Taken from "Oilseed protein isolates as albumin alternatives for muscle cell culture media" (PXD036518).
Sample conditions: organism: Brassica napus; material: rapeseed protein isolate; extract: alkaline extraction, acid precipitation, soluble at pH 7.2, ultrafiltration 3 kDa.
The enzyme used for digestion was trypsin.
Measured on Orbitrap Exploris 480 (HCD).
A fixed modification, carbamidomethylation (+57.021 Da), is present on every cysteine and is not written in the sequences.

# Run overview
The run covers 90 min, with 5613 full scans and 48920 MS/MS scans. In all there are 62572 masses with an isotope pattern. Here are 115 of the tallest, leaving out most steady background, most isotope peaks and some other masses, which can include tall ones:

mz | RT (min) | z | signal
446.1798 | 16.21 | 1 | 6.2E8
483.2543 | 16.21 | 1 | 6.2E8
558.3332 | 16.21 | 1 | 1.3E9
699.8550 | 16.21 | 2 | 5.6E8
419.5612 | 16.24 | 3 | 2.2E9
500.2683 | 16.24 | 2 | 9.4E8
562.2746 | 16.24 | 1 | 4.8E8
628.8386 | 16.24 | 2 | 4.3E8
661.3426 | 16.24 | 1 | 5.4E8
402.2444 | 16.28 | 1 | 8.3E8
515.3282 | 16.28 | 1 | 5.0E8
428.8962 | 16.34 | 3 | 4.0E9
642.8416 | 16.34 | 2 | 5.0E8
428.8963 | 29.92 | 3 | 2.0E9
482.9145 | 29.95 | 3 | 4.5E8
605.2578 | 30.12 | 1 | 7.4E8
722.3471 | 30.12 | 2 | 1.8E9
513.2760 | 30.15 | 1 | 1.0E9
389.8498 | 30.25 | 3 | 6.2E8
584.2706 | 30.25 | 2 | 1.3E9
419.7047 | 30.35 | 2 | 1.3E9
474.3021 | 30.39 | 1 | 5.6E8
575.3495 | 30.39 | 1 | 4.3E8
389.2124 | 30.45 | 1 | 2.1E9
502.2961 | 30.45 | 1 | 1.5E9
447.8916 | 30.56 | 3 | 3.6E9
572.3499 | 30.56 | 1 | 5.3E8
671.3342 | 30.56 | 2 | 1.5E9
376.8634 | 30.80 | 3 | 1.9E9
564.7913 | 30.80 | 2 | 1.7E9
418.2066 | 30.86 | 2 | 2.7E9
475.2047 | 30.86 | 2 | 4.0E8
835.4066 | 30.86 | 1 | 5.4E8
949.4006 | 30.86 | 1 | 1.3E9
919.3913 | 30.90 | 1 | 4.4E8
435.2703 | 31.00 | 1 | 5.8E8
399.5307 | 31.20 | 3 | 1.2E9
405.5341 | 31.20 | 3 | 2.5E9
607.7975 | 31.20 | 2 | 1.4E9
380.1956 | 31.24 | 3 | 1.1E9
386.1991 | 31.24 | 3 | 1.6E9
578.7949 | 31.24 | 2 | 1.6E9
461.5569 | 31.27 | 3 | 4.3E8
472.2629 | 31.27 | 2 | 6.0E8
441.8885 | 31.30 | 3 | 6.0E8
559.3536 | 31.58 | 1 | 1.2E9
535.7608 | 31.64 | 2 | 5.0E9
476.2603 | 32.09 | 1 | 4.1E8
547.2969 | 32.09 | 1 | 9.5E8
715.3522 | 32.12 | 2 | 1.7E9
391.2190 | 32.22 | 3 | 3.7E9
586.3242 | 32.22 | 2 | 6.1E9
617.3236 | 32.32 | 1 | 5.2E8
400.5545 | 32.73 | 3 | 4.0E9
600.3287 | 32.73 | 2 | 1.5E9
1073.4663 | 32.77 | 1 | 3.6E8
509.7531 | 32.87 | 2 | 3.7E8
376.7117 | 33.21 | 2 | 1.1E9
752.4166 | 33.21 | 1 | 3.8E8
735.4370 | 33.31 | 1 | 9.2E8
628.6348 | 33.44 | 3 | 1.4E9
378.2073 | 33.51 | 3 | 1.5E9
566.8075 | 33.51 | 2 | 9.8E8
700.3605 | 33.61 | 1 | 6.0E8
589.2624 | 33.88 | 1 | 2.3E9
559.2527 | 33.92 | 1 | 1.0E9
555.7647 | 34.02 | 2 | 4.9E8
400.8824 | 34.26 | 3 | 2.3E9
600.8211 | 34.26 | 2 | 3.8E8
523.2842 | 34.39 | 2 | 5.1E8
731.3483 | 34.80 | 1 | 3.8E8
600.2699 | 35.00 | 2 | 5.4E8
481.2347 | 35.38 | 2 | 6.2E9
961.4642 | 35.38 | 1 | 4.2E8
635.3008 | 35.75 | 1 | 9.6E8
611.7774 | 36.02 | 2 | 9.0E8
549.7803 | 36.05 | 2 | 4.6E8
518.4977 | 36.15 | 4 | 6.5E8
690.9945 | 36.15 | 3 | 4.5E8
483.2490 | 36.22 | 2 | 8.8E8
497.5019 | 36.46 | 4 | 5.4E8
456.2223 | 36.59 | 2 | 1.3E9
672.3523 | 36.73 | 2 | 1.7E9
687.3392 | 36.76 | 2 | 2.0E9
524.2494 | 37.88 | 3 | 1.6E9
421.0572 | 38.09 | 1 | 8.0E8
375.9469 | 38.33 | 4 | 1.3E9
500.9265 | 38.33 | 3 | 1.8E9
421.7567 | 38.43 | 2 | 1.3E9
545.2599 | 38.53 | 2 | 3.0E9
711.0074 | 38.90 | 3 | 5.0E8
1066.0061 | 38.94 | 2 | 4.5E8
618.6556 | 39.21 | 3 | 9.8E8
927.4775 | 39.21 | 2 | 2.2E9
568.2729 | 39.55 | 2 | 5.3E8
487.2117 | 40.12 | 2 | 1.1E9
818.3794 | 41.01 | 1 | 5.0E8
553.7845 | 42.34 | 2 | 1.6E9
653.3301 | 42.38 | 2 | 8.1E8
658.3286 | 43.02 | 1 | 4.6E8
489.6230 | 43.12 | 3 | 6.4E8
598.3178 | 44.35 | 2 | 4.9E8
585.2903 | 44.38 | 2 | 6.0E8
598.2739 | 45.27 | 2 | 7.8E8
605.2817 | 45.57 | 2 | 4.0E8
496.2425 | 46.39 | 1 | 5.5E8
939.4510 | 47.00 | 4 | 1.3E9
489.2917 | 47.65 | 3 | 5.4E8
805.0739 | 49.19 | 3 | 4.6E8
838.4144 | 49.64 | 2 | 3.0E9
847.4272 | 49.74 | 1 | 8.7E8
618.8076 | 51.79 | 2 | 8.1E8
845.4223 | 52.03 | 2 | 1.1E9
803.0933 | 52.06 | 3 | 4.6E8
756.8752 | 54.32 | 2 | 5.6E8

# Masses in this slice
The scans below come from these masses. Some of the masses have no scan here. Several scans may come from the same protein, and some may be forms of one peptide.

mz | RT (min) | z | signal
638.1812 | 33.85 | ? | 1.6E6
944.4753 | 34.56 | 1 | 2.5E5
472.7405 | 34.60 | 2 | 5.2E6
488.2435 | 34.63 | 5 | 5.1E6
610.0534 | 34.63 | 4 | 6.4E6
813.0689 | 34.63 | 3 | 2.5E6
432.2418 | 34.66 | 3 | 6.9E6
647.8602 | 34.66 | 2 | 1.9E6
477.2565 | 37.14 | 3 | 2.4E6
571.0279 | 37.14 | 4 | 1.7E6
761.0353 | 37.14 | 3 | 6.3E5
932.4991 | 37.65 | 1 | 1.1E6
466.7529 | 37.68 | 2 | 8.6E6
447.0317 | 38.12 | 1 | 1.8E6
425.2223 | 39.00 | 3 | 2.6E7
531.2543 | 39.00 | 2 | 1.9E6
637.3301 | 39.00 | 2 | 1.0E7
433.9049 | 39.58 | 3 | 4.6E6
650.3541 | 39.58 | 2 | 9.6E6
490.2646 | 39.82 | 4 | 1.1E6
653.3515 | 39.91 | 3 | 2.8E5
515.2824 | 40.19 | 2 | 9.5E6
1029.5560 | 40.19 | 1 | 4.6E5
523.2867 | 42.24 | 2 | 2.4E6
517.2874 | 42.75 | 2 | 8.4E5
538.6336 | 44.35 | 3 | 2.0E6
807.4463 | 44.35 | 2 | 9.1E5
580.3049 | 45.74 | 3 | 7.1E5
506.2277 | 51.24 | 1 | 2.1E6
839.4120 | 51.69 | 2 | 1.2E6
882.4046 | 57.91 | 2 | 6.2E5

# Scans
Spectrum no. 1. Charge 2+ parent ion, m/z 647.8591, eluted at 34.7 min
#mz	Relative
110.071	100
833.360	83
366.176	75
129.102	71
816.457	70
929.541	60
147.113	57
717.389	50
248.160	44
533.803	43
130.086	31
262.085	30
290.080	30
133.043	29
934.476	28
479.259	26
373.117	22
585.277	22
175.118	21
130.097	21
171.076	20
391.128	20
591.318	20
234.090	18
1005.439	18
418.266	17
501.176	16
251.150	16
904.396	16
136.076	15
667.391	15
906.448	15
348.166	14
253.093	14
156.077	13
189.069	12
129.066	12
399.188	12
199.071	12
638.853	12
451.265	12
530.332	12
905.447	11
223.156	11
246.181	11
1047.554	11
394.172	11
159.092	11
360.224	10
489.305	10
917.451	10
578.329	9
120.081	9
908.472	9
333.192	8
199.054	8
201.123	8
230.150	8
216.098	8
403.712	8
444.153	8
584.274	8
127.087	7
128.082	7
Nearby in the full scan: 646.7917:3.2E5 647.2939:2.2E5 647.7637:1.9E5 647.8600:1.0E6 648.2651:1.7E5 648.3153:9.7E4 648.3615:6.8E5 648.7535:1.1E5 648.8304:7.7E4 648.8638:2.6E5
Likeliest peptide: LDHLVNNAGITK
Conf.: firm
Assignments: 110.07 = Imm-H, 366.18 = b3, 129.10 = y1-18, 816.46 = y8, 929.54 = y9, 147.11 = y1, 717.39 = y7, 248.16 = y2, 533.80 = y10^2+, 130.09 = y1-17, 934.48 = b9, 479.26 = b4, 591.32 = y11^2+, 418.27 = y4, 251.15 = internal-HL, 348.17 = b3-18, 253.09 = internal-DH, 129.07 = internal-AG, 638.85 = prec-18^2+, 451.27 = a4, 223.16 = internal-HL-28, 1047.55 = b10, 489.31 = y5, 917.45 = b9-17, 578.33 = b5, 201.12 = a2, 230.15 = y2-18, 403.71 = b7^2+

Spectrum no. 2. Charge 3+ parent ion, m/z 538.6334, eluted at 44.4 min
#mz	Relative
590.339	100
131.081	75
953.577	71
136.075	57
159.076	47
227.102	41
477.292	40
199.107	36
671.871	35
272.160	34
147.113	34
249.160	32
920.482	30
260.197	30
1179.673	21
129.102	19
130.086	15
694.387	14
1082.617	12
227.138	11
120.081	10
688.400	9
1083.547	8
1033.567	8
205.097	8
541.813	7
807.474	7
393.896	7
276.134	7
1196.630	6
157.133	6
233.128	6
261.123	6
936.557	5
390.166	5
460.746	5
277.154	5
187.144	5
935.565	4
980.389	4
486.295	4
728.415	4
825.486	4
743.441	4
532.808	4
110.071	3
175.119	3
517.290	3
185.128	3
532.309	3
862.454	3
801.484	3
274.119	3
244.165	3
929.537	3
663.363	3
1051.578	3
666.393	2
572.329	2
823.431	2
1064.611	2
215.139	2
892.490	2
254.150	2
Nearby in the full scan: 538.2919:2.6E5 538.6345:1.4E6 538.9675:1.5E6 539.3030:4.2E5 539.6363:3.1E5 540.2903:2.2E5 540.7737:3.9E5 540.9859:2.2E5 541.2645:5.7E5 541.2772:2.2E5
Likeliest peptide: SALYPEPIRTPEIK
Conf.: firm
Assignments: 590.34 = y10^2+, 131.08 = a2, 953.58 = y8, 136.08 = Imm-Y, 159.08 = b2, 227.10 = internal-PE, 477.29 = y8^2+, 199.11 = internal-TP, 671.87 = y11^2+, 272.16 = b3, 147.11 = y1, 249.16 = internal-LY-28, 260.20 = y2, 1179.67 = y10, 129.10 = y1-18, 130.09 = y1-17, 694.39 = internal-PEPIRT, 1082.62 = y9, 541.81 = y9^2+, 157.13 = internal-AL-28, 233.13 = internal-YP-28, 261.12 = internal-YP, 936.56 = y8-17, 390.17 = internal-YPE, 277.15 = internal-LY, 935.57 = y8-18, 486.30 = y4, 728.42 = y12^2+, 743.44 = y6, 532.81 = y9-18^2+, 185.13 = internal-AL, 244.17 = a3, 663.36 = y11-17^2+, 1064.61 = y9-18, 254.15 = b3-18

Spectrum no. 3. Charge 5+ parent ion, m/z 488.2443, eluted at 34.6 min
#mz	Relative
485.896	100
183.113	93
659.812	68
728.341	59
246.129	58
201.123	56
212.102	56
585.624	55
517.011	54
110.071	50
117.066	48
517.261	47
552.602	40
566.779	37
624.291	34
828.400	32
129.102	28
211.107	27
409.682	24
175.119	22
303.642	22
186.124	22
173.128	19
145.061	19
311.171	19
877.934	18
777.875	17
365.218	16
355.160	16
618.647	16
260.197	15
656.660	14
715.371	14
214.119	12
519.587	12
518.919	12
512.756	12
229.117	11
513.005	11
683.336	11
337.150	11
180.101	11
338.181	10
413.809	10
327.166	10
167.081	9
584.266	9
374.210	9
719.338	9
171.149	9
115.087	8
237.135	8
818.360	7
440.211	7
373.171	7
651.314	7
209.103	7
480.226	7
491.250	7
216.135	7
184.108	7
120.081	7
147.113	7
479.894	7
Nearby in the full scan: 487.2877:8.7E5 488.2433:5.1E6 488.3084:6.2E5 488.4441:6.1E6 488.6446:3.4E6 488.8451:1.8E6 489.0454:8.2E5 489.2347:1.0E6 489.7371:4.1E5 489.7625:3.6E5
Likeliest peptide: EVGSPNVVTVHADVSKPDDCRR
Conf.: firm
Assignments: 485.90 = y12^3+, 659.81 = y11^2+, 728.34 = y12^2+, 246.13 = y3^2+, 201.12 = a2, 212.10 = internal-PN, 585.62 = y15^3+, 110.07 = Imm-H, 117.07 = internal-GS-28, 552.60 = y14^3+, 566.78 = y9^2+, 624.29 = y10^2+, 828.40 = y14^2+, 211.11 = b2-18, 409.68 = y6^2+, 175.12 = y1, 303.64 = y4^2+, 186.12 = internal-NV-28, 145.06 = internal-GS, 311.17 = internal-PNV, 877.93 = y15^2+, 777.88 = y13^2+, 355.16 = b4-18, 618.65 = y16^3+, 656.66 = y17^3+, 214.12 = internal-NV, 518.92 = y13^3+, 229.12 = b2, 683.34 = b7, 338.18 = internal-TVH, 584.27 = b6, 719.34 = y12-18^2+, 237.14 = internal-VH, 818.36 = y6, 440.21 = y11^3+, 373.17 = b4, 209.10 = internal-HA, 491.25 = y3, 216.14 = internal-SK, 184.11 = internal-PN-28

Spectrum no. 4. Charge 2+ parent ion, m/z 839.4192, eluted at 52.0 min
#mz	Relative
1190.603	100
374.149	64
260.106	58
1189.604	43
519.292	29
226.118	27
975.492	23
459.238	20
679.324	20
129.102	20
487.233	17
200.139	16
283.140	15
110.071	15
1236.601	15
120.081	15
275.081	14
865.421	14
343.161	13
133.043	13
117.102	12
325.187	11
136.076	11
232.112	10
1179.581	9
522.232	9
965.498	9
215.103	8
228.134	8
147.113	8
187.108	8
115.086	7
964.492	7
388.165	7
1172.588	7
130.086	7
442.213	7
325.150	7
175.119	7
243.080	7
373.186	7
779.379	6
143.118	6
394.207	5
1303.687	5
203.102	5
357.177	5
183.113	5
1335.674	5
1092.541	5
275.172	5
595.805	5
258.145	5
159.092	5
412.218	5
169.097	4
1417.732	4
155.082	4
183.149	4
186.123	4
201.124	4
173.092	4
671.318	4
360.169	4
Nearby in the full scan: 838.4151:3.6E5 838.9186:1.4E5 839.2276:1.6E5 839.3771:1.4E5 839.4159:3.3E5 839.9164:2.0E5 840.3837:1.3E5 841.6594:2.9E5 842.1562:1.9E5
Likeliest peptide: DVQVGGFPVASVSGCAK
Conf.: firm
Assignments: 975.49 = y10, 129.10 = y1-18, 200.14 = y2-18, 1236.60 = y13, 120.08 = Imm-F, 343.16 = b3, 133.04 = Imm-C(cam), 1179.58 = y12, 522.23 = y5, 215.10 = b2, 147.11 = y1, 187.11 = a2, 130.09 = y1-17, 325.15 = b3-18, 1335.67 = y14, 201.12 = y2-17, 360.17 = y3-18

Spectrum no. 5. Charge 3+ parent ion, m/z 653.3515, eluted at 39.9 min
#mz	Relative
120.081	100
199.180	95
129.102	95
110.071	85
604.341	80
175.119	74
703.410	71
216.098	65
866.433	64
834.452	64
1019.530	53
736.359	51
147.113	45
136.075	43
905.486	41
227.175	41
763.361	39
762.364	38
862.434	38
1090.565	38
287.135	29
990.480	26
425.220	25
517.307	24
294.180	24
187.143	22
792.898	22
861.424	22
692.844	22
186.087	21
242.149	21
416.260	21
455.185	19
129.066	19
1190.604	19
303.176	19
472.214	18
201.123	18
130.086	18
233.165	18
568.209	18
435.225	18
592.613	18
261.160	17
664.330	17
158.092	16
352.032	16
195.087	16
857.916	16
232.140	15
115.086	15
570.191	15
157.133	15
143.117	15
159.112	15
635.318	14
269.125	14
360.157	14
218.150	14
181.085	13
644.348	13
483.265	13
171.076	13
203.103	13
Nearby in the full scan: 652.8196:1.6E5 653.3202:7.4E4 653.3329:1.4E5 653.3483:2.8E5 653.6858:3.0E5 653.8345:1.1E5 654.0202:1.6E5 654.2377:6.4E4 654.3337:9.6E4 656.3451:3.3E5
Likeliest peptide: LLFLSGHGTSEENALNKK
Conf.: good
Assignments: 120.08 = Imm-F, 199.18 = a2, 129.10 = y1-18, 110.07 = Imm-H, 866.43 = y16^2+, 736.36 = y14^2+, 147.11 = y1, 227.18 = b2, 792.90 = y15^2+, 692.84 = y13^2+, 1190.60 = y11, 130.09 = y1-17, 664.33 = y12^2+, 857.92 = y16-17^2+
Likely interfering peptide: TNANAMVSTLAGR, 2+, precursor 653.33. Ions: 175.12 = y1, 216.10 = b2, 232.14 = y2, 287.14 = b3, 303.18 = y3, 416.26 = y4, 472.21 = b5, 517.31 = y5, 604.34 = y6, 703.41 = y7, 834.45 = y8, 905.49 = y9, 1019.53 = y10, 1090.57 = y11

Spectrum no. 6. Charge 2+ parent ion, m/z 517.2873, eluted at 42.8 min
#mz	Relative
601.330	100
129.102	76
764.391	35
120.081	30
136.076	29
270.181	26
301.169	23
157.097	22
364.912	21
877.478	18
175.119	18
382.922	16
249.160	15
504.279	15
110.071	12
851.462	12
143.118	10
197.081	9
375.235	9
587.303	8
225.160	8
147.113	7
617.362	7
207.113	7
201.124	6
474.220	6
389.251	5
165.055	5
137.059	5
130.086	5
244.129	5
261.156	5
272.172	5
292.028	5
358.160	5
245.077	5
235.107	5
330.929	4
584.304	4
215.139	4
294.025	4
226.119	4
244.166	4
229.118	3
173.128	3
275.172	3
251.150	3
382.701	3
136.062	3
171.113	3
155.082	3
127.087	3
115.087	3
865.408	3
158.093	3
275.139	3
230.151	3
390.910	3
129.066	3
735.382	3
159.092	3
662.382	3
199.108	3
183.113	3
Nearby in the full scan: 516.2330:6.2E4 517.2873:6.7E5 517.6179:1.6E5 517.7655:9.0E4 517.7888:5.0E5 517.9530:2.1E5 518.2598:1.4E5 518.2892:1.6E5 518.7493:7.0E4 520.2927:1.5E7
Likeliest peptide: GVLYPESIR
Conf.: firm
Assignments: 601.33 = y5, 129.10 = a2, 764.39 = y6, 136.08 = Imm-Y, 270.18 = b3, 301.17 = y5^2+, 157.10 = b2, 877.48 = y7, 175.12 = y1, 504.28 = y4, 375.24 = y3, 201.12 = internal-SI, 244.13 = y4-17^2+, 584.30 = y5-17, 173.13 = internal-SI-28, 382.70 = y6^2+, 158.09 = y1-17, 183.11 = internal-SI-18

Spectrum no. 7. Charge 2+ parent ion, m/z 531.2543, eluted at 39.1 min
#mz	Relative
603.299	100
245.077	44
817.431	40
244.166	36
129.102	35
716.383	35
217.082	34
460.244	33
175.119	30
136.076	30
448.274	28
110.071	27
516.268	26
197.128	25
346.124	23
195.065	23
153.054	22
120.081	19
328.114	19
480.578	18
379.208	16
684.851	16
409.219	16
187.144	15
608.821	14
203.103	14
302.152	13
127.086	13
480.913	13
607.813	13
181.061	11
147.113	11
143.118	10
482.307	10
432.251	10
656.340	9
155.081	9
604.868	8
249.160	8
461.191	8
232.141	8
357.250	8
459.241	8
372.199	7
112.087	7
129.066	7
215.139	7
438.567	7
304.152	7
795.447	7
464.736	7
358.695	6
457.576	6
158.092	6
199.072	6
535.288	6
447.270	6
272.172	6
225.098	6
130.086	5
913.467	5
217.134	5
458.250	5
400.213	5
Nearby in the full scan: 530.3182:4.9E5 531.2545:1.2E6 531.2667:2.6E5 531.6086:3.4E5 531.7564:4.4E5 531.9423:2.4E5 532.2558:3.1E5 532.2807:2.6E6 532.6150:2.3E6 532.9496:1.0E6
Likeliest peptide: DETISHFGR
Conf.: firm
Assignments: 603.30 = y5, 245.08 = b2, 817.43 = y7, 716.38 = y6, 217.08 = a2, 175.12 = y1, 110.07 = Imm-H, 516.27 = y4, 197.13 = internal-TI-18, 346.12 = b3, 120.08 = Imm-F, 328.11 = b3-18, 379.21 = y3, 409.22 = y7^2+, 187.14 = internal-TI-28, 302.15 = y5^2+, 232.14 = y2, 112.09 = Imm-R-17, 215.14 = internal-TI, 464.74 = y8-18^2+, 358.70 = y6^2+, 158.09 = y1-17, 225.10 = internal-SH, 400.21 = y7-18^2+

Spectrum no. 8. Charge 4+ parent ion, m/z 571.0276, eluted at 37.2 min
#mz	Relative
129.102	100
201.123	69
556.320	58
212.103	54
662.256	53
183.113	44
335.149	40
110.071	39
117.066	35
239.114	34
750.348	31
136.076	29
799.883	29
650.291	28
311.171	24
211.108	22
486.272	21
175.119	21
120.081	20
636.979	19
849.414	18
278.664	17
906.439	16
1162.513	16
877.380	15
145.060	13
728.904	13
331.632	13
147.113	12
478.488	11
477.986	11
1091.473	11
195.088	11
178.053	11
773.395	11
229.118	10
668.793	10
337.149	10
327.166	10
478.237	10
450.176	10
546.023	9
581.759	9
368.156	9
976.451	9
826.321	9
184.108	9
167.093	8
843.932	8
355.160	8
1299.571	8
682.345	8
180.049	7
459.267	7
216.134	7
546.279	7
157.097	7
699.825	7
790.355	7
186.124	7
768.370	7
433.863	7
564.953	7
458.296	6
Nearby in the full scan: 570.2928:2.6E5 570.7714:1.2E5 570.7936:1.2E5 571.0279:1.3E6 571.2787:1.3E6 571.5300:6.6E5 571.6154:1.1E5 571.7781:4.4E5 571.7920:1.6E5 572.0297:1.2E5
Against scan 3, the neutral mass is about 156.10 Da lighter. Shared peaks include that scan's b2 and y1. Shifted by that mass, divided by the ion's charge: that scan's y3 to 335.15 (y2 here), y6 to 662.26 (y5 here), y6^2+ to 331.63 (y5^2+ here), y11^2+ to 581.76 (y10^2+ here), y12^2+ to 650.29 (y11^2+ here).
Likeliest peptide: EVGSPNVVTVHADVSKPDDCR
Conf.: firm
Assignments: 129.10 = internal-VG-28, 201.12 = a2, 212.10 = internal-PN, 662.26 = y5, 335.15 = y2, 110.07 = Imm-H, 117.07 = internal-GS-28, 750.35 = y13^2+, 799.88 = y14^2+, 650.29 = y11^2+, 311.17 = internal-PNV, 211.11 = b2-18, 175.12 = y1, 636.98 = y17^3+, 849.41 = y15^2+, 906.44 = y16^2+, 1162.51 = y10, 877.38 = y7, 145.06 = internal-GS, 331.63 = y5^2+, 1091.47 = y9, 229.12 = b2, 450.18 = y3, 581.76 = y10^2+, 976.45 = y8, 184.11 = internal-PN-28, 355.16 = b4-18, 1299.57 = y11, 216.13 = internal-SK, 157.10 = internal-VG, 699.83 = y12^2+, 790.36 = y6, 433.86 = y11^3+

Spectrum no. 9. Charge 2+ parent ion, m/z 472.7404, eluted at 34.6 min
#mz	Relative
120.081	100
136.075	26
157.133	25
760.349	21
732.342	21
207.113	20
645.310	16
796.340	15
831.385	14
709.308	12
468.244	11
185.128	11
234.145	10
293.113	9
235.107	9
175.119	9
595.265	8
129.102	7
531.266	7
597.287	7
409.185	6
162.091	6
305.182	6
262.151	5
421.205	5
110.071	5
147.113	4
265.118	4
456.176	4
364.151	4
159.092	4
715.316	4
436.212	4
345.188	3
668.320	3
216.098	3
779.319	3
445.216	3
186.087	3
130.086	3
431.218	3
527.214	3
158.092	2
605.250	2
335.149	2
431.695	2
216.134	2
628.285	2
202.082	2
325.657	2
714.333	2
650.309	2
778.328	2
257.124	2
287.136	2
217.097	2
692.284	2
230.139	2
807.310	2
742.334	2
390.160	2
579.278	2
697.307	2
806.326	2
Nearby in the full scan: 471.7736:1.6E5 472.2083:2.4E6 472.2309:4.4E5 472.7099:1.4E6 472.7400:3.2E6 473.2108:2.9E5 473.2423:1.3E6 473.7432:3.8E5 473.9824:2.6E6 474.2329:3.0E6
Likeliest peptide: LAYEYASK
Conf.: firm
Assignments: 136.08 = Imm-Y, 157.13 = a2, 760.35 = y6, 831.39 = y7, 468.24 = y4, 185.13 = b2, 234.15 = y2, 129.10 = y1-18, 597.29 = y5, 305.18 = y3, 147.11 = y1, 456.18 = internal-YEY, 364.15 = internal-AYE, 130.09 = y1-17, 527.21 = internal-AYEY, 216.13 = y2-18, 742.33 = y6-18, 579.28 = y5-18

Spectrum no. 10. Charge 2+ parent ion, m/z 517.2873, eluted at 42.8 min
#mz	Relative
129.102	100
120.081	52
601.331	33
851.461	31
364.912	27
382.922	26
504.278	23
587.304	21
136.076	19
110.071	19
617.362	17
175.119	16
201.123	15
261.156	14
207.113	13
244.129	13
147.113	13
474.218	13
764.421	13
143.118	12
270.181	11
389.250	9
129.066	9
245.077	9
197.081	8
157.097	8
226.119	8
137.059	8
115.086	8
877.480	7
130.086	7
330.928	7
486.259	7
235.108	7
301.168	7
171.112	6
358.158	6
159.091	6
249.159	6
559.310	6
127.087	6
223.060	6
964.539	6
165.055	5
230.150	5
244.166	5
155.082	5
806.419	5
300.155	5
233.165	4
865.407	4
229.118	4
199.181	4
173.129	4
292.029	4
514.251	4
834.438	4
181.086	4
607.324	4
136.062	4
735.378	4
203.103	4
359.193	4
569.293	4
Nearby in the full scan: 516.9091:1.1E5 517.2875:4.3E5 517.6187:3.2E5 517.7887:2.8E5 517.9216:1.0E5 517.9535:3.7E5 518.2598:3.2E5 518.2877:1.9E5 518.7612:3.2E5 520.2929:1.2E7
The same precursor as scan 6 and at about the same time. Shared peaks include that scan's b2, b3, y1, y4, y5, y5^2+ and y7.
Likeliest peptide: GVLYPESIR
Conf.: good
Assignments: 129.10 = a2, 601.33 = y5, 504.28 = y4, 136.08 = Imm-Y, 175.12 = y1, 244.13 = y4-17^2+, 270.18 = b3, 157.10 = b2, 877.48 = y7, 301.17 = y5^2+

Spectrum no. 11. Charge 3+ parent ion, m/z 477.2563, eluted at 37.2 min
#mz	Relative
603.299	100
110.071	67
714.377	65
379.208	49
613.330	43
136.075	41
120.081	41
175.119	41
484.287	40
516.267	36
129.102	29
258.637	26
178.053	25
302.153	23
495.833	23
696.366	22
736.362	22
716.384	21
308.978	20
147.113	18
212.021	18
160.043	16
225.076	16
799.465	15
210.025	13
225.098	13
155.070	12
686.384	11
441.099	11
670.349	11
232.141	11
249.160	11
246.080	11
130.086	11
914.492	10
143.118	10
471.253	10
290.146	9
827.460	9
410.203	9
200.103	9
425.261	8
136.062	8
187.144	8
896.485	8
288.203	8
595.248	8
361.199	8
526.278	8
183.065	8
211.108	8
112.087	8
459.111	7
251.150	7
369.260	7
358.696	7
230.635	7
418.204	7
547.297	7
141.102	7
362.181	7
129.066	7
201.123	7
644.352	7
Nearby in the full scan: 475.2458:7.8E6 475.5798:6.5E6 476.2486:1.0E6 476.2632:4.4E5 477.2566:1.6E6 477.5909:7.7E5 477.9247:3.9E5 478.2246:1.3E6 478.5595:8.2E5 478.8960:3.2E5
Compared with scan 7, the neutral mass is about 368.25 Da heavier. Shared peaks include that scan's y1, y2, y3, y4, y5, y5^2+, y6 and y6^2+. Moved by the same mass: that scan's b2 to 613.33 (b5 here), b3 to 714.38 (b6 here).
Likeliest peptide: RIVDETISHFGR
Conf.: firm
Assignments: 603.30 = y5, 110.07 = Imm-H, 714.38 = b6, 379.21 = y3, 613.33 = b5, 120.08 = Imm-F, 175.12 = y1, 484.29 = b4, 516.27 = y4, 258.64 = y4^2+, 302.15 = y5^2+, 696.37 = b6-18, 716.38 = y6, 799.47 = a7, 225.10 = internal-SH, 686.38 = a6, 232.14 = y2, 914.49 = b8, 471.25 = prec-18^3+, 827.46 = b7, 896.49 = b8-18, 361.20 = y3-18, 526.28 = b9^2+, 112.09 = Imm-R-17, 369.26 = b3, 358.70 = y6^2+, 362.18 = y3-17, 201.12 = internal-IS

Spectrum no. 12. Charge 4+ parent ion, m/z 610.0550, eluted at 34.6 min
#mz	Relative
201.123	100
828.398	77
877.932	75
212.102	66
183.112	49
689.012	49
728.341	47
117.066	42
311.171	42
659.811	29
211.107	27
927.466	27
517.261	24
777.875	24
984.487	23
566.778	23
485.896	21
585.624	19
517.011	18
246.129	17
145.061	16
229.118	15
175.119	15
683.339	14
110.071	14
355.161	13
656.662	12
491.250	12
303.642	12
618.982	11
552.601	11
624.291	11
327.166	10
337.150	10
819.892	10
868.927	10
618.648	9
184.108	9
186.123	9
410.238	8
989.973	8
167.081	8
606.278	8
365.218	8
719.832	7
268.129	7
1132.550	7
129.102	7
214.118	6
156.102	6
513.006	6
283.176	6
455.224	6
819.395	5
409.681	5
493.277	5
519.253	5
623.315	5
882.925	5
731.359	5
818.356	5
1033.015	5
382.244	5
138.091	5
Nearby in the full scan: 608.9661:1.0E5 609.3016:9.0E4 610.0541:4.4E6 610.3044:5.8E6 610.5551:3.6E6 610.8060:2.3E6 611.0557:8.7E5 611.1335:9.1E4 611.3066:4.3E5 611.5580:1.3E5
Same neutral mass as scan 3, in a different charge state and at about the same time. The peaks in common include that scan's y12^3+, y13^2+, y14^2+, y14^3+, y15^2+, y15^3+, y16^3+ and y17^3+.
Likeliest peptide: EVGSPNVVTVHADVSKPDDCRR
Conf.: firm
Assignments: 201.12 = a2, 828.40 = y14^2+, 877.93 = y15^2+, 212.10 = internal-PN, 689.01 = y18^3+, 728.34 = y12^2+, 117.07 = internal-GS-28, 311.17 = internal-PNV, 659.81 = y11^2+, 211.11 = b2-18, 927.47 = y16^2+, 777.88 = y13^2+, 984.49 = y17^2+, 566.78 = y9^2+, 485.90 = y12^3+, 585.62 = y15^3+, 246.13 = y3^2+, 145.06 = internal-GS, 229.12 = b2, 175.12 = y1, 683.34 = b7, 110.07 = Imm-H, 355.16 = b4-18, 656.66 = y17^3+, 491.25 = y3, 303.64 = y4^2+, 618.98 = y16^3+ isotope, 552.60 = y14^3+, 624.29 = y10^2+, 819.89 = y14-17^2+, 868.93 = y15-18^2+, 618.65 = y16^3+, 184.11 = internal-PN-28, 186.12 = internal-NV-28, 410.24 = internal-PNVV, 606.28 = y4, 719.83 = y12-17^2+, 268.13 = b3-18, 1132.55 = y9, 214.12 = internal-NV, 819.40 = y14-18^2+, 409.68 = y6^2+, 818.36 = y6, 1033.02 = y18^2+

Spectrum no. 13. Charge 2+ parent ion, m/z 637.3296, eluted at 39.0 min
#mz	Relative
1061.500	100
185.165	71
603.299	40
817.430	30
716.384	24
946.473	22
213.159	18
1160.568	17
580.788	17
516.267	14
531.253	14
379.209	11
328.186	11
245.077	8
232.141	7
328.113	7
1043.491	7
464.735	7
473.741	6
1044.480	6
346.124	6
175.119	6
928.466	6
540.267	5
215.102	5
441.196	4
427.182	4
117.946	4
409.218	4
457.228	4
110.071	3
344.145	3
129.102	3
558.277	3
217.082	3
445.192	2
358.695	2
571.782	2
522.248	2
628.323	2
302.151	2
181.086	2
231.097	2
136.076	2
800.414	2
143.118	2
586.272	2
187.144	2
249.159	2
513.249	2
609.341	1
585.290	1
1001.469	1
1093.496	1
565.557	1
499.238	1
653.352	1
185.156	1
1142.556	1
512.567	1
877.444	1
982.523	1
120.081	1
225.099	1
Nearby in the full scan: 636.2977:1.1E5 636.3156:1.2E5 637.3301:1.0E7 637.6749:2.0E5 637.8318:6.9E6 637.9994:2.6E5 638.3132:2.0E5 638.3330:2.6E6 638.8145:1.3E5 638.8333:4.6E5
Relative to scan 11, the neutral mass is about 156.10 Da lighter. Shared peaks include that scan's y1, y2, y3, y4, y5, y5^2+, y6 and y6^2+. Moved by the same mass: scan 11's b3 to 213.16 (b2 here), b4 to 328.19 (b3 here), b5 to 457.23 (b4 here), b6 to 558.28 (b5 here).
Likeliest peptide: IVDETISHFGR
Conf.: firm
Assignments: 1061.50 = y9, 185.17 = a2, 603.30 = y5, 817.43 = y7, 716.38 = y6, 946.47 = y8, 213.16 = b2, 1160.57 = y10, 580.79 = y10^2+, 516.27 = y4, 531.25 = y9^2+, 379.21 = y3, 328.19 = b3, 245.08 = internal-DE, 232.14 = y2, 328.11 = internal-DET-18, 1043.49 = y9-18, 464.74 = y8-18^2+, 473.74 = y8^2+, 1044.48 = y9-17, 346.12 = internal-DET, 175.12 = y1, 928.47 = y8-18, 540.27 = b5-18, 215.10 = internal-VD, 409.22 = y7^2+, 457.23 = b4, 110.07 = Imm-H, 344.15 = internal-VDE, 558.28 = b5, 217.08 = internal-DE-28, 445.19 = internal-VDET, 358.70 = y6^2+, 571.78 = y10-18^2+, 522.25 = y9-18^2+, 628.32 = prec-18^2+, 302.15 = y5^2+, 231.10 = internal-ET, 586.27 = y5-17, 585.29 = y5-18, 499.24 = y4-17, 653.35 = b6-18, 1142.56 = y10-18, 877.44 = b8-18, 120.08 = Imm-F, 225.10 = internal-SH

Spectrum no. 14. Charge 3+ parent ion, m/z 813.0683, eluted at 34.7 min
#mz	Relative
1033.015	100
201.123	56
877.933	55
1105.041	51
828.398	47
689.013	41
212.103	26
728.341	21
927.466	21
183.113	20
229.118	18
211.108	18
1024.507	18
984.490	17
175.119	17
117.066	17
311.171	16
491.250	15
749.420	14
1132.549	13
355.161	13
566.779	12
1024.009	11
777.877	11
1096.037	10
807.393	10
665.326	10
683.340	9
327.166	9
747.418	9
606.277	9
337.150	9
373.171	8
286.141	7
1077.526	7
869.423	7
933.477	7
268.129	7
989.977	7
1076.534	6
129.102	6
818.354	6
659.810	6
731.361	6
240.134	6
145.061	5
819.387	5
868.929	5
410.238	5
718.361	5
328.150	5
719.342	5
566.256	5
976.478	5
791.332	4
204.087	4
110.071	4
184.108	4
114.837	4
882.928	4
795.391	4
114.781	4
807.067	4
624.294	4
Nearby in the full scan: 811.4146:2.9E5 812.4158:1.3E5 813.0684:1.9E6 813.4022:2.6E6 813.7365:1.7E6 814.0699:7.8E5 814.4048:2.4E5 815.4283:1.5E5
The same neutral mass as scan 3, at another charge and at about the same time. The peaks in common include that scan's y6, y9^2+, y10^2+, y11^2+, y12^2+, y13^2+, y14^2+ and y15^2+.
Likeliest peptide: EVGSPNVVTVHADVSKPDDCRR
Conf.: firm
Assignments: 1033.02 = y18^2+, 201.12 = a2, 877.93 = y15^2+, 1105.04 = y20^2+, 828.40 = y14^2+, 212.10 = internal-PN, 728.34 = y12^2+, 927.47 = y16^2+, 229.12 = b2, 211.11 = b2-18, 1024.51 = y18-17^2+, 984.49 = y17^2+, 175.12 = y1, 117.07 = internal-GS-28, 311.17 = internal-PNV, 491.25 = y3, 1132.55 = y9, 355.16 = b4-18, 566.78 = y9^2+, 1024.01 = y18-18^2+, 777.88 = y13^2+, 1096.04 = y20-18^2+, 807.39 = prec-17^3+, 665.33 = b7-18, 683.34 = b7, 606.28 = y4, 373.17 = b4, 286.14 = b3, 869.42 = y15-17^2+, 268.13 = b3-18, 1076.53 = y19^2+, 818.35 = y6, 659.81 = y11^2+, 145.06 = internal-GS, 819.39 = y14-18^2+, 868.93 = y15-18^2+, 410.24 = internal-PNVV, 719.34 = y12-18^2+, 566.26 = b6-18, 110.07 = Imm-H, 184.11 = internal-PN-28, 807.07 = prec-18^3+, 624.29 = y10^2+

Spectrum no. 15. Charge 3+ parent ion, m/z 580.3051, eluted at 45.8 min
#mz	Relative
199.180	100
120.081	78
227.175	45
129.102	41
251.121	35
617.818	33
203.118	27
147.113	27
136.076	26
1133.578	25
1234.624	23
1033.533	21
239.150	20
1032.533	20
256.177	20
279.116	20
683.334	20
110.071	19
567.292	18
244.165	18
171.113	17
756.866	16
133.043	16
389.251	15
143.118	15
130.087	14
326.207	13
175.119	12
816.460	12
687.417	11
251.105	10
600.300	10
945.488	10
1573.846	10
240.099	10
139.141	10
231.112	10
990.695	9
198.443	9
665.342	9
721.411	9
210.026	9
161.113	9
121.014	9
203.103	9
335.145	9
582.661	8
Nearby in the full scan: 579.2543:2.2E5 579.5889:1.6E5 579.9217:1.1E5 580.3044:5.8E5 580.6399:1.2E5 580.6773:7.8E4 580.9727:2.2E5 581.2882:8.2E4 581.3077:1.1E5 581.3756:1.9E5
Likeliest peptide: LLFMTTSEENALNKK
Conf.: firm
Assignments: 199.18 = a2, 120.08 = Imm-F, 227.18 = b2, 129.10 = y1-18, 251.12 = internal-FM-28, 617.82 = y11^2+, 147.11 = y1, 1133.58 = y10, 1234.62 = y11, 1033.53 = y9 isotope, 1032.53 = y9, 279.12 = internal-FM, 683.33 = y12^2+, 567.29 = y10^2+, 756.87 = y13^2+, 389.25 = y3, 130.09 = y1-17, 816.46 = y7, 687.42 = y6, 945.49 = y8, 203.10 = internal-TT

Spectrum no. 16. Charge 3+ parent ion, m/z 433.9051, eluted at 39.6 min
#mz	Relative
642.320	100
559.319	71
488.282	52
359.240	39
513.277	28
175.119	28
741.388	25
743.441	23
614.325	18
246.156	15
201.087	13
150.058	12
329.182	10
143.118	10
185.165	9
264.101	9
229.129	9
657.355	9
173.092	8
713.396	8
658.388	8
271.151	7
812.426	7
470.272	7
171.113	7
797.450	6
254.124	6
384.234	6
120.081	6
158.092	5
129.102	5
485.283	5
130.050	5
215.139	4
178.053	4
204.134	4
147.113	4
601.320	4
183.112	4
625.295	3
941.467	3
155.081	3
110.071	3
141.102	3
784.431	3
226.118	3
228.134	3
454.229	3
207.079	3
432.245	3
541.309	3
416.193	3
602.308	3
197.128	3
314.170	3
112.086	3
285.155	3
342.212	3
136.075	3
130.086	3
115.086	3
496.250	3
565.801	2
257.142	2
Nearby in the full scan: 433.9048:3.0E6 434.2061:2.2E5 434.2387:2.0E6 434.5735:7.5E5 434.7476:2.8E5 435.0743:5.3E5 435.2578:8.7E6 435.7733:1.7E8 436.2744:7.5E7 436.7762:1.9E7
Likeliest peptide: NRLEEVAEIAR
Conf.: firm
Assignments: 642.32 = b5, 559.32 = y5, 488.28 = y4, 359.24 = y3, 513.28 = b4, 175.12 = y1, 741.39 = b6, 614.33 = a5, 246.16 = y2, 201.09 = internal-AE, 143.12 = internal-VA-28, 229.13 = y2-17, 173.09 = internal-AE-28, 713.40 = a6, 658.39 = y6, 271.15 = b2, 812.43 = b7, 470.27 = y4-18, 171.11 = internal-VA, 254.12 = b2-17, 384.23 = b3, 158.09 = y1-17, 485.28 = a4, 625.30 = b5-17, 941.47 = b8, 784.43 = a7, 541.31 = y5-18, 314.17 = internal-AEI, 112.09 = Imm-R-17, 342.21 = y3-17, 496.25 = b4-17, 257.14 = b4^2+

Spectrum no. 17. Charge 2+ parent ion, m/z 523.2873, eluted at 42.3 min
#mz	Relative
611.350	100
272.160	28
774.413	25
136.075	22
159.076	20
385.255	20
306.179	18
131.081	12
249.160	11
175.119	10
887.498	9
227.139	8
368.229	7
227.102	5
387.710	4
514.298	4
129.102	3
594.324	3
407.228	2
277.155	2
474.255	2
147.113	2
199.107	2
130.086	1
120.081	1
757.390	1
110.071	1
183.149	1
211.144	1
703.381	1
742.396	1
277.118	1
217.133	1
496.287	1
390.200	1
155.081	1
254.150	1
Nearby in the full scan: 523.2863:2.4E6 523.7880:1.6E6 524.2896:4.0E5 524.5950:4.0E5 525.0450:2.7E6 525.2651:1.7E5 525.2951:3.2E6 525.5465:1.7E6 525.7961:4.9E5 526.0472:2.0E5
Relative to scan 2, this peptide measures about 568.32 Da lighter. The peaks in common include that scan's b2 and b3. Moved by the same mass, divided by the ion's charge: that scan's y6 to 175.12 (y1 here), y8 to 385.26 (y3 here), y9 to 514.30 (y4 here), y10 to 611.35 (y5 here), y10^2+ to 306.18 (y5^2+ here).
Likeliest peptide: SALYPEPIR
Conf.: firm
Assignments: 611.35 = y5, 272.16 = b3, 774.41 = y6, 136.08 = Imm-Y, 159.08 = b2, 385.26 = y3, 306.18 = y5^2+, 131.08 = a2, 249.16 = internal-LY-28, 175.12 = y1, 887.50 = y7, 368.23 = y3-17, 227.10 = internal-PE, 387.71 = y6^2+, 514.30 = y4, 594.32 = y5-17, 277.16 = internal-LY, 199.11 = internal-PE-28, 757.39 = y6-17, 183.15 = internal-PI-28, 211.14 = internal-PI, 496.29 = y4-18, 254.15 = b3-18

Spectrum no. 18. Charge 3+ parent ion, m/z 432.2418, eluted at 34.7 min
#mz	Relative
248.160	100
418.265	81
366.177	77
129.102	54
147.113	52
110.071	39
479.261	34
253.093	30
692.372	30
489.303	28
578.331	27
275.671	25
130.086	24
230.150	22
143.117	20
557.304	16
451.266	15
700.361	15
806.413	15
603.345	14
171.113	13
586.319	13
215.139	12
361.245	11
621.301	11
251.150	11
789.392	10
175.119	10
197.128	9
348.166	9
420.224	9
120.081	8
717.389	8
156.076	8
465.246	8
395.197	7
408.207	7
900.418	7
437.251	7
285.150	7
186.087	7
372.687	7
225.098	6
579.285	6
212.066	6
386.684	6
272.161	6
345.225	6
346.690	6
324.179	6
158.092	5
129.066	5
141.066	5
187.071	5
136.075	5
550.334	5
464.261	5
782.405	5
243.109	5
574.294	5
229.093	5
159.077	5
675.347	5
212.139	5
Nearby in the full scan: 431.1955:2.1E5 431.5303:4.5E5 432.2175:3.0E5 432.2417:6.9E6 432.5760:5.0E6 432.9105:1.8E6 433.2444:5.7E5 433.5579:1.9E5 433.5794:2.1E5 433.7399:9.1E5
The same neutral mass as scan 1, at another charge and at about the same time. The peaks in common include that scan's b3, b4, b5, y1, y2, y4, y5 and y7.
Likeliest peptide: LDHLVNNAGITK
Conf.: firm
Assignments: 248.16 = y2, 418.27 = y4, 366.18 = b3, 129.10 = y1-18, 147.11 = y1, 110.07 = Imm-H, 479.26 = b4, 253.09 = internal-DH, 692.37 = b6, 489.30 = y5, 578.33 = b5, 130.09 = y1-17, 230.15 = y2-18, 143.12 = internal-GI-28, 451.27 = a4, 700.36 = y7-17, 806.41 = b7, 603.35 = y6, 171.11 = internal-GI, 586.32 = y6-17, 215.14 = internal-IT, 361.25 = y3, 251.15 = internal-HL, 789.39 = b7-17, 197.13 = internal-IT-18, 348.17 = b3-18, 717.39 = y7, 465.25 = internal-DHLV, 395.20 = b7-17^2+, 186.09 = internal-NA, 225.10 = internal-DH-28, 272.16 = internal-GIT, 346.69 = b6^2+, 158.09 = internal-NA-28, 129.07 = internal-AG, 550.33 = a5, 464.26 = internal-HLVN, 243.11 = internal-NAG, 229.09 = internal-NN, 675.35 = b6-17

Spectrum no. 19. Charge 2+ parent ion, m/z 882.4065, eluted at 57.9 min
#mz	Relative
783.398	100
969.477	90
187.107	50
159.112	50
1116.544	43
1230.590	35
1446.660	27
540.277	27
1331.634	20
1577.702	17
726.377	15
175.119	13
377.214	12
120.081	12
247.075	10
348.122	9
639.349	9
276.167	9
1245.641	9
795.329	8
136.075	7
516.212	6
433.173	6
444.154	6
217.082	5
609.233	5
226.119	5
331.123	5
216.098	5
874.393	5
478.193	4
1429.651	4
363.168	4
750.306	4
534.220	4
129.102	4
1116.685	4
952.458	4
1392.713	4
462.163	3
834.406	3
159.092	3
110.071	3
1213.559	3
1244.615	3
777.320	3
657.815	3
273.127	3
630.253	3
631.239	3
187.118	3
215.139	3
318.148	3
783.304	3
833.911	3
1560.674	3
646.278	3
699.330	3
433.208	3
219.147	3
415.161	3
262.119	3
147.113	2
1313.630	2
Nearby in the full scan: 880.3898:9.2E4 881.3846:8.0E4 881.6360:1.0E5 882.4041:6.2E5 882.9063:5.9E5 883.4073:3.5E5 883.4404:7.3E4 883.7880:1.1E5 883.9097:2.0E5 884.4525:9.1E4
Likeliest peptide: SVMDTNFWGSVYTTR
Conf.: firm
Assignments: 783.40 = y7, 969.48 = y8, 187.11 = b2, 159.11 = a2, 1116.54 = y9, 1230.59 = y10, 1446.66 = y12, 540.28 = y4, 1331.63 = y11, 1577.70 = y13, 726.38 = y6, 175.12 = y1, 377.21 = y3, 120.08 = Imm-F, 247.08 = internal-MD, 348.12 = internal-MDT, 639.35 = y5, 276.17 = y2, 795.33 = b7, 136.08 = Imm-Y, 516.21 = b5-18, 433.17 = b4, 217.08 = internal-DT, 331.12 = internal-DTN, 216.10 = internal-TN, 478.19 = internal-DTNF, 363.17 = internal-TNF, 534.22 = b5, 952.46 = y8-17, 462.16 = internal-MDTN, 159.09 = Imm-W, 1213.56 = y10-17, 777.32 = b7-18, 630.25 = b6-18, 631.24 = b6-17, 318.15 = b3, 1560.67 = y13-17, 415.16 = b4-18, 262.12 = internal-NF, 1313.63 = y11-18

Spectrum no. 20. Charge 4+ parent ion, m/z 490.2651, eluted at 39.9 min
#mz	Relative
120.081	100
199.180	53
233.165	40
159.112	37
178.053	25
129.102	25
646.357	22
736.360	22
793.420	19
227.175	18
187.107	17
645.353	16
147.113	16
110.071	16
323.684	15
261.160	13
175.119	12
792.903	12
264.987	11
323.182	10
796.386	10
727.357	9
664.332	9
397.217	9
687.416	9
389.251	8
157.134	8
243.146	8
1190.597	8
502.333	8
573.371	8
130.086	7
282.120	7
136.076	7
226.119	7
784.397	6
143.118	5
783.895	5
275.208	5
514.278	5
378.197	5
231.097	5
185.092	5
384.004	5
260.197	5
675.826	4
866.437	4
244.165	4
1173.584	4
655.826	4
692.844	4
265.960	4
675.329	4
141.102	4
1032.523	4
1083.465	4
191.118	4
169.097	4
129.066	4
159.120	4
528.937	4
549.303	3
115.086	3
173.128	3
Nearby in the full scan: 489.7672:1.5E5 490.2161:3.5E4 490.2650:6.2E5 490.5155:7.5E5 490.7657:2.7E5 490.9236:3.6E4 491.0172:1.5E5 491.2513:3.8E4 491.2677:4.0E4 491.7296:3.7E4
The same neutral mass as scan 5, at another charge and at about the same time. Recurring here: scan 5's b2, y1, y11, y12^2+, y13^2+, y14^2+, y15^2+ and y16^2+.
Likeliest peptide: LLFLSGHGTSEENALNKK
Conf.: firm
Assignments: 120.08 = Imm-F, 199.18 = a2, 233.17 = internal-LF-28, 129.10 = y1-18, 736.36 = y14^2+, 227.18 = b2, 147.11 = y1, 110.07 = Imm-H, 261.16 = internal-LF, 792.90 = y15^2+, 727.36 = y14-18^2+, 664.33 = y12^2+, 687.42 = y6, 389.25 = y3, 243.15 = internal-NK, 1190.60 = y11, 502.33 = y4, 573.37 = y5, 130.09 = y1-17, 282.12 = internal-SGH, 784.40 = y15-18^2+ isotope, 783.90 = y15-18^2+, 275.21 = y2, 866.44 = y16^2+, 1173.58 = y11-17, 655.83 = y12-17^2+, 692.84 = y13^2+, 1032.52 = y9, 528.94 = y15^3+

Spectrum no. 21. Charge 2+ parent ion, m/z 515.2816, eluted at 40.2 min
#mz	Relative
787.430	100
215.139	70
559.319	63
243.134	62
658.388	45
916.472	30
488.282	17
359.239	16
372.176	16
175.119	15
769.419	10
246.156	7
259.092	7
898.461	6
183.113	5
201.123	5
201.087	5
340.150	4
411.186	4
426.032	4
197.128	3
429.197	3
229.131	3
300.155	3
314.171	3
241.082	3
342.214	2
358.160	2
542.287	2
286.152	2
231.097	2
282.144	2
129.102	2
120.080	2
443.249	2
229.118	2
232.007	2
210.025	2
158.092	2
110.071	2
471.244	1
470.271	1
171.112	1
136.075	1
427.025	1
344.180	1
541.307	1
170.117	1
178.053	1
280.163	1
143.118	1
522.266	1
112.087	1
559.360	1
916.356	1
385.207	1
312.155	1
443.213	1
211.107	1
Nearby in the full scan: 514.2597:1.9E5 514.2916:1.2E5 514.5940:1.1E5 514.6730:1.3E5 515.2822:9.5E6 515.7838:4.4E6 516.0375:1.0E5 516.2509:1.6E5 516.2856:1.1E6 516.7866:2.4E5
Compared with scan 16, the neutral mass is about 270.14 Da lighter. The peaks in common include scan 16's y1, y2, y3, y4, y5 and y6. Moved by the same mass: scan 16's b4 to 243.13 (b2 here), b5 to 372.18 (b3 here), b6 to 471.24 (b4 here).
Likeliest peptide: LEEVAEIAR
Conf.: firm
Assignments: 787.43 = y7, 215.14 = a2, 559.32 = y5, 243.13 = b2, 658.39 = y6, 916.47 = y8, 488.28 = y4, 359.24 = y3, 372.18 = b3, 175.12 = y1, 769.42 = y7-18, 246.16 = y2, 259.09 = internal-EE, 898.46 = y8-18, 201.12 = internal-EV-28, 201.09 = internal-AE, 340.15 = internal-EEV-18, 429.20 = internal-EEVA, 229.13 = y2-17, 300.16 = internal-EVA, 314.17 = internal-AEI, 241.08 = internal-EE-18, 342.21 = y3-17, 358.16 = internal-EEV, 231.10 = internal-EE-28, 282.14 = internal-EVA-18, 443.25 = a4, 229.12 = internal-EV, 158.09 = y1-17, 471.24 = b4, 470.27 = y4-18, 171.11 = internal-VA, 344.18 = a3, 541.31 = y5-18, 280.16 = y5^2+, 143.12 = internal-VA-28, 112.09 = Imm-R-17, 385.21 = internal-AEIA, 211.11 = internal-EV-18

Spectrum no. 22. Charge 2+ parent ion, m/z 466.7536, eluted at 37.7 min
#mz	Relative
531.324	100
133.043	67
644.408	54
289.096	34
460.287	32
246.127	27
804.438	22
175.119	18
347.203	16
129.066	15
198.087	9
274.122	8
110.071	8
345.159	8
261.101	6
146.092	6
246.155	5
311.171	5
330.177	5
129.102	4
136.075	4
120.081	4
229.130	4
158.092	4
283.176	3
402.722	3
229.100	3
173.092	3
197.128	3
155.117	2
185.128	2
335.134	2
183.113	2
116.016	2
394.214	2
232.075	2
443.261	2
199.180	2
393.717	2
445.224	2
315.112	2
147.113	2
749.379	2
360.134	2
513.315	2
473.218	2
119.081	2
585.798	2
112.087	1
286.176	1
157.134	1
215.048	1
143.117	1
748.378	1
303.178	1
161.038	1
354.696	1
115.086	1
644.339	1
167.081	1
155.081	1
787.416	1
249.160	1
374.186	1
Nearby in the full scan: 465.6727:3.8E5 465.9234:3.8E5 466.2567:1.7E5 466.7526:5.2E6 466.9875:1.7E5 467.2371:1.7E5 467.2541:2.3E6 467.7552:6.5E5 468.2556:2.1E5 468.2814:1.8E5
Likeliest peptide: GACLALTAR
Conf.: firm
Assignments: 531.32 = y5, 133.04 = Imm-C(cam), 644.41 = y6, 289.10 = b3, 460.29 = y4, 246.13 = internal-CL-28, 804.44 = y7, 175.12 = y1, 347.20 = y3, 129.07 = b2, 274.12 = internal-CL, 345.16 = internal-ACL, 261.10 = a3, 246.16 = y2, 330.18 = y3-17, 229.13 = y2-17, 158.09 = y1-17, 402.72 = y7^2+, 173.09 = internal-TA, 185.13 = internal-LA, 394.21 = y7-17^2+, 232.08 = internal-AC, 443.26 = y4-17, 393.72 = y7-18^2+, 445.22 = a5, 513.32 = y5-18, 473.22 = b5, 112.09 = Imm-R-17, 286.18 = internal-ALT, 157.13 = internal-LA-28, 155.08 = internal-TA-18, 787.42 = y7-17

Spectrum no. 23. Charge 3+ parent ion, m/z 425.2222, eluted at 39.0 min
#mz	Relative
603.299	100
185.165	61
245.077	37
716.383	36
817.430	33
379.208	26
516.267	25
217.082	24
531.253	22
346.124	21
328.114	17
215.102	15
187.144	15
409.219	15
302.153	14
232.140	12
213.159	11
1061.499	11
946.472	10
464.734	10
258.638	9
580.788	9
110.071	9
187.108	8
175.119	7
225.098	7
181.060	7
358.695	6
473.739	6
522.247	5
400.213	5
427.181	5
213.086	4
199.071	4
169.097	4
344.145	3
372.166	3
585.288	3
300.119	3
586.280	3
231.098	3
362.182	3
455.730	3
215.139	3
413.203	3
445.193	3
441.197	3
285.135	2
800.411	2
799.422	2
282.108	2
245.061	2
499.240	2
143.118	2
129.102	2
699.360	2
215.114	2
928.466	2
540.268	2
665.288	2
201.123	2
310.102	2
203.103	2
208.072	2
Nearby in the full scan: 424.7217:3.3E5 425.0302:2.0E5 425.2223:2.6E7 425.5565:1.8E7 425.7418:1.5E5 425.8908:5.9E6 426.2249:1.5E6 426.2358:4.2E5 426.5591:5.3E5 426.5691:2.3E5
Same neutral mass as scan 13, in a different charge state and at about the same time. Shared peaks include scan 13's y6^2+, y7, y7^2+, y8, y8^2+, y9, y9^2+ and y10^2+.
Likeliest peptide: IVDETISHFGR
Conf.: firm
Assignments: 603.30 = y5, 185.17 = a2, 245.08 = internal-DE, 716.38 = y6, 817.43 = y7, 379.21 = y3, 516.27 = y4, 217.08 = internal-DE-28, 531.25 = y9^2+, 346.12 = internal-DET, 328.11 = internal-DET-18, 215.10 = internal-VD, 187.14 = internal-TI-28, 409.22 = y7^2+, 302.15 = y5^2+, 232.14 = y2, 213.16 = b2, 1061.50 = y9, 946.47 = y8, 464.73 = y8-18^2+, 258.64 = y4^2+, 580.79 = y10^2+, 110.07 = Imm-H, 187.11 = internal-VD-28, 175.12 = y1, 225.10 = internal-SH, 358.70 = y6^2+, 473.74 = y8^2+, 522.25 = y9-18^2+, 400.21 = y7-18^2+, 213.09 = internal-ET-18, 344.15 = internal-VDE, 372.17 = internal-SHF, 585.29 = y5-18, 231.10 = internal-ET, 362.18 = y3-17, 215.14 = internal-TI, 445.19 = internal-VDET, 285.14 = internal-HF, 800.41 = y7-17, 799.42 = y7-18, 499.24 = y4-17, 699.36 = y6-17, 215.11 = y2-17, 928.47 = y8-18, 540.27 = b5-18, 201.12 = internal-IS, 203.10 = internal-ET-28

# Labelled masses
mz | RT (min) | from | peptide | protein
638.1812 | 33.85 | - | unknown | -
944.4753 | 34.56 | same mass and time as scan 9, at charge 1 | LAYEYASK | BnaA02g11570D protein (A0A078FVB8)
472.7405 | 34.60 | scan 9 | LAYEYASK | BnaA02g11570D protein (A0A078FVB8)
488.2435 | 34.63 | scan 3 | EVGSPNVVTVHADVSKPDDCRR | BnaA02g11570D protein (A0A078FVB8)
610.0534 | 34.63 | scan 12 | EVGSPNVVTVHADVSKPDDCRR | BnaA02g11570D protein (A0A078FVB8)
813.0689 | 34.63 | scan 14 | EVGSPNVVTVHADVSKPDDCRR | BnaA02g11570D protein (A0A078FVB8)
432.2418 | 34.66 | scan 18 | LDHLVNNAGITK | a variant or close relative of BnaA02g11570D protein (A0A078FVB8)
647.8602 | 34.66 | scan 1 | LDHLVNNAGITK | a variant or close relative of BnaA02g11570D protein (A0A078FVB8)
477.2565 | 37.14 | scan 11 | RIVDETISHFGR | BnaA02g11570D protein (A0A078FVB8)
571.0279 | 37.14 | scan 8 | EVGSPNVVTVHADVSKPDDCR | BnaA02g11570D protein (A0A078FVB8)
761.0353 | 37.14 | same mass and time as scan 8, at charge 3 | EVGSPNVVTVHADVSKPDDCR | BnaA02g11570D protein (A0A078FVB8)
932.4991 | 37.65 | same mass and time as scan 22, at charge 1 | GACLALTAR | BnaA02g11570D protein (A0A078FVB8)
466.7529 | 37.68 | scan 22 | GACLALTAR | BnaA02g11570D protein (A0A078FVB8)
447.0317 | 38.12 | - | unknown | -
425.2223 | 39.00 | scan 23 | IVDETISHFGR | BnaA02g11570D protein (A0A078FVB8)
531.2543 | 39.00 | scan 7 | DETISHFGR | BnaA02g11570D protein (A0A078FVB8)
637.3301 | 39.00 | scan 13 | IVDETISHFGR | BnaA02g11570D protein (A0A078FVB8)
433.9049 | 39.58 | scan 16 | NRLEEVAEIAR | BnaA02g11570D protein (A0A078FVB8)
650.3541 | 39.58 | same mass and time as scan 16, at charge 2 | NRLEEVAEIAR | BnaA02g11570D protein (A0A078FVB8)
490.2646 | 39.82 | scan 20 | LLFLSGHGTSEENALNKK | a variant or close relative of BnaA02g11570D protein (A0A078FVB8)
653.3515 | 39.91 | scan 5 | LLFLSGHGTSEENALNKK | a variant or close relative of BnaA02g11570D protein (A0A078FVB8)
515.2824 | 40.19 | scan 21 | LEEVAEIAR | BnaA02g11570D protein (A0A078FVB8)
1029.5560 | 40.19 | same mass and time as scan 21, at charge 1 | LEEVAEIAR | BnaA02g11570D protein (A0A078FVB8)
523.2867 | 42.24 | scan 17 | SALYPEPIR | a variant or close relative of BnaA02g11570D protein (A0A078FVB8)
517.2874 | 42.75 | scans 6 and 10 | GVLYPESIR | a variant or close relative of BnaA02g11570D protein (A0A078FVB8)
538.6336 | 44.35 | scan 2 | SALYPEPIRTPEIK | a variant or close relative of BnaA02g11570D protein (A0A078FVB8)
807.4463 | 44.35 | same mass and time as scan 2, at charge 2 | SALYPEPIRTPEIK | a variant or close relative of BnaA02g11570D protein (A0A078FVB8)
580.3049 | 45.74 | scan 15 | LLFMTTSEENALNKK | a variant or close relative of BnaA02g11570D protein (A0A078FVB8)
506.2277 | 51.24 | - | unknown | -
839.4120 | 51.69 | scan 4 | DVQVGGFPVASVSGCAK | a variant or close relative of BnaA02g11570D protein (A0A078FVB8)
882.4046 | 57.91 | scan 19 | SVMDTNFWGSVYTTR | a variant or close relative of BnaA02g11570D protein (A0A078FVB8)

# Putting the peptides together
- Scans 1, 2, 3, 4, 5, 6, 7, 8, 9, 10, 11, 12, 13, 14, 15, 16, 17, 18, 19, 20, 21, 22 and 23: 17 peptides of BnaA02g11570D protein (BnaA02g11570D, A0A078FVB8) or of its close relatives.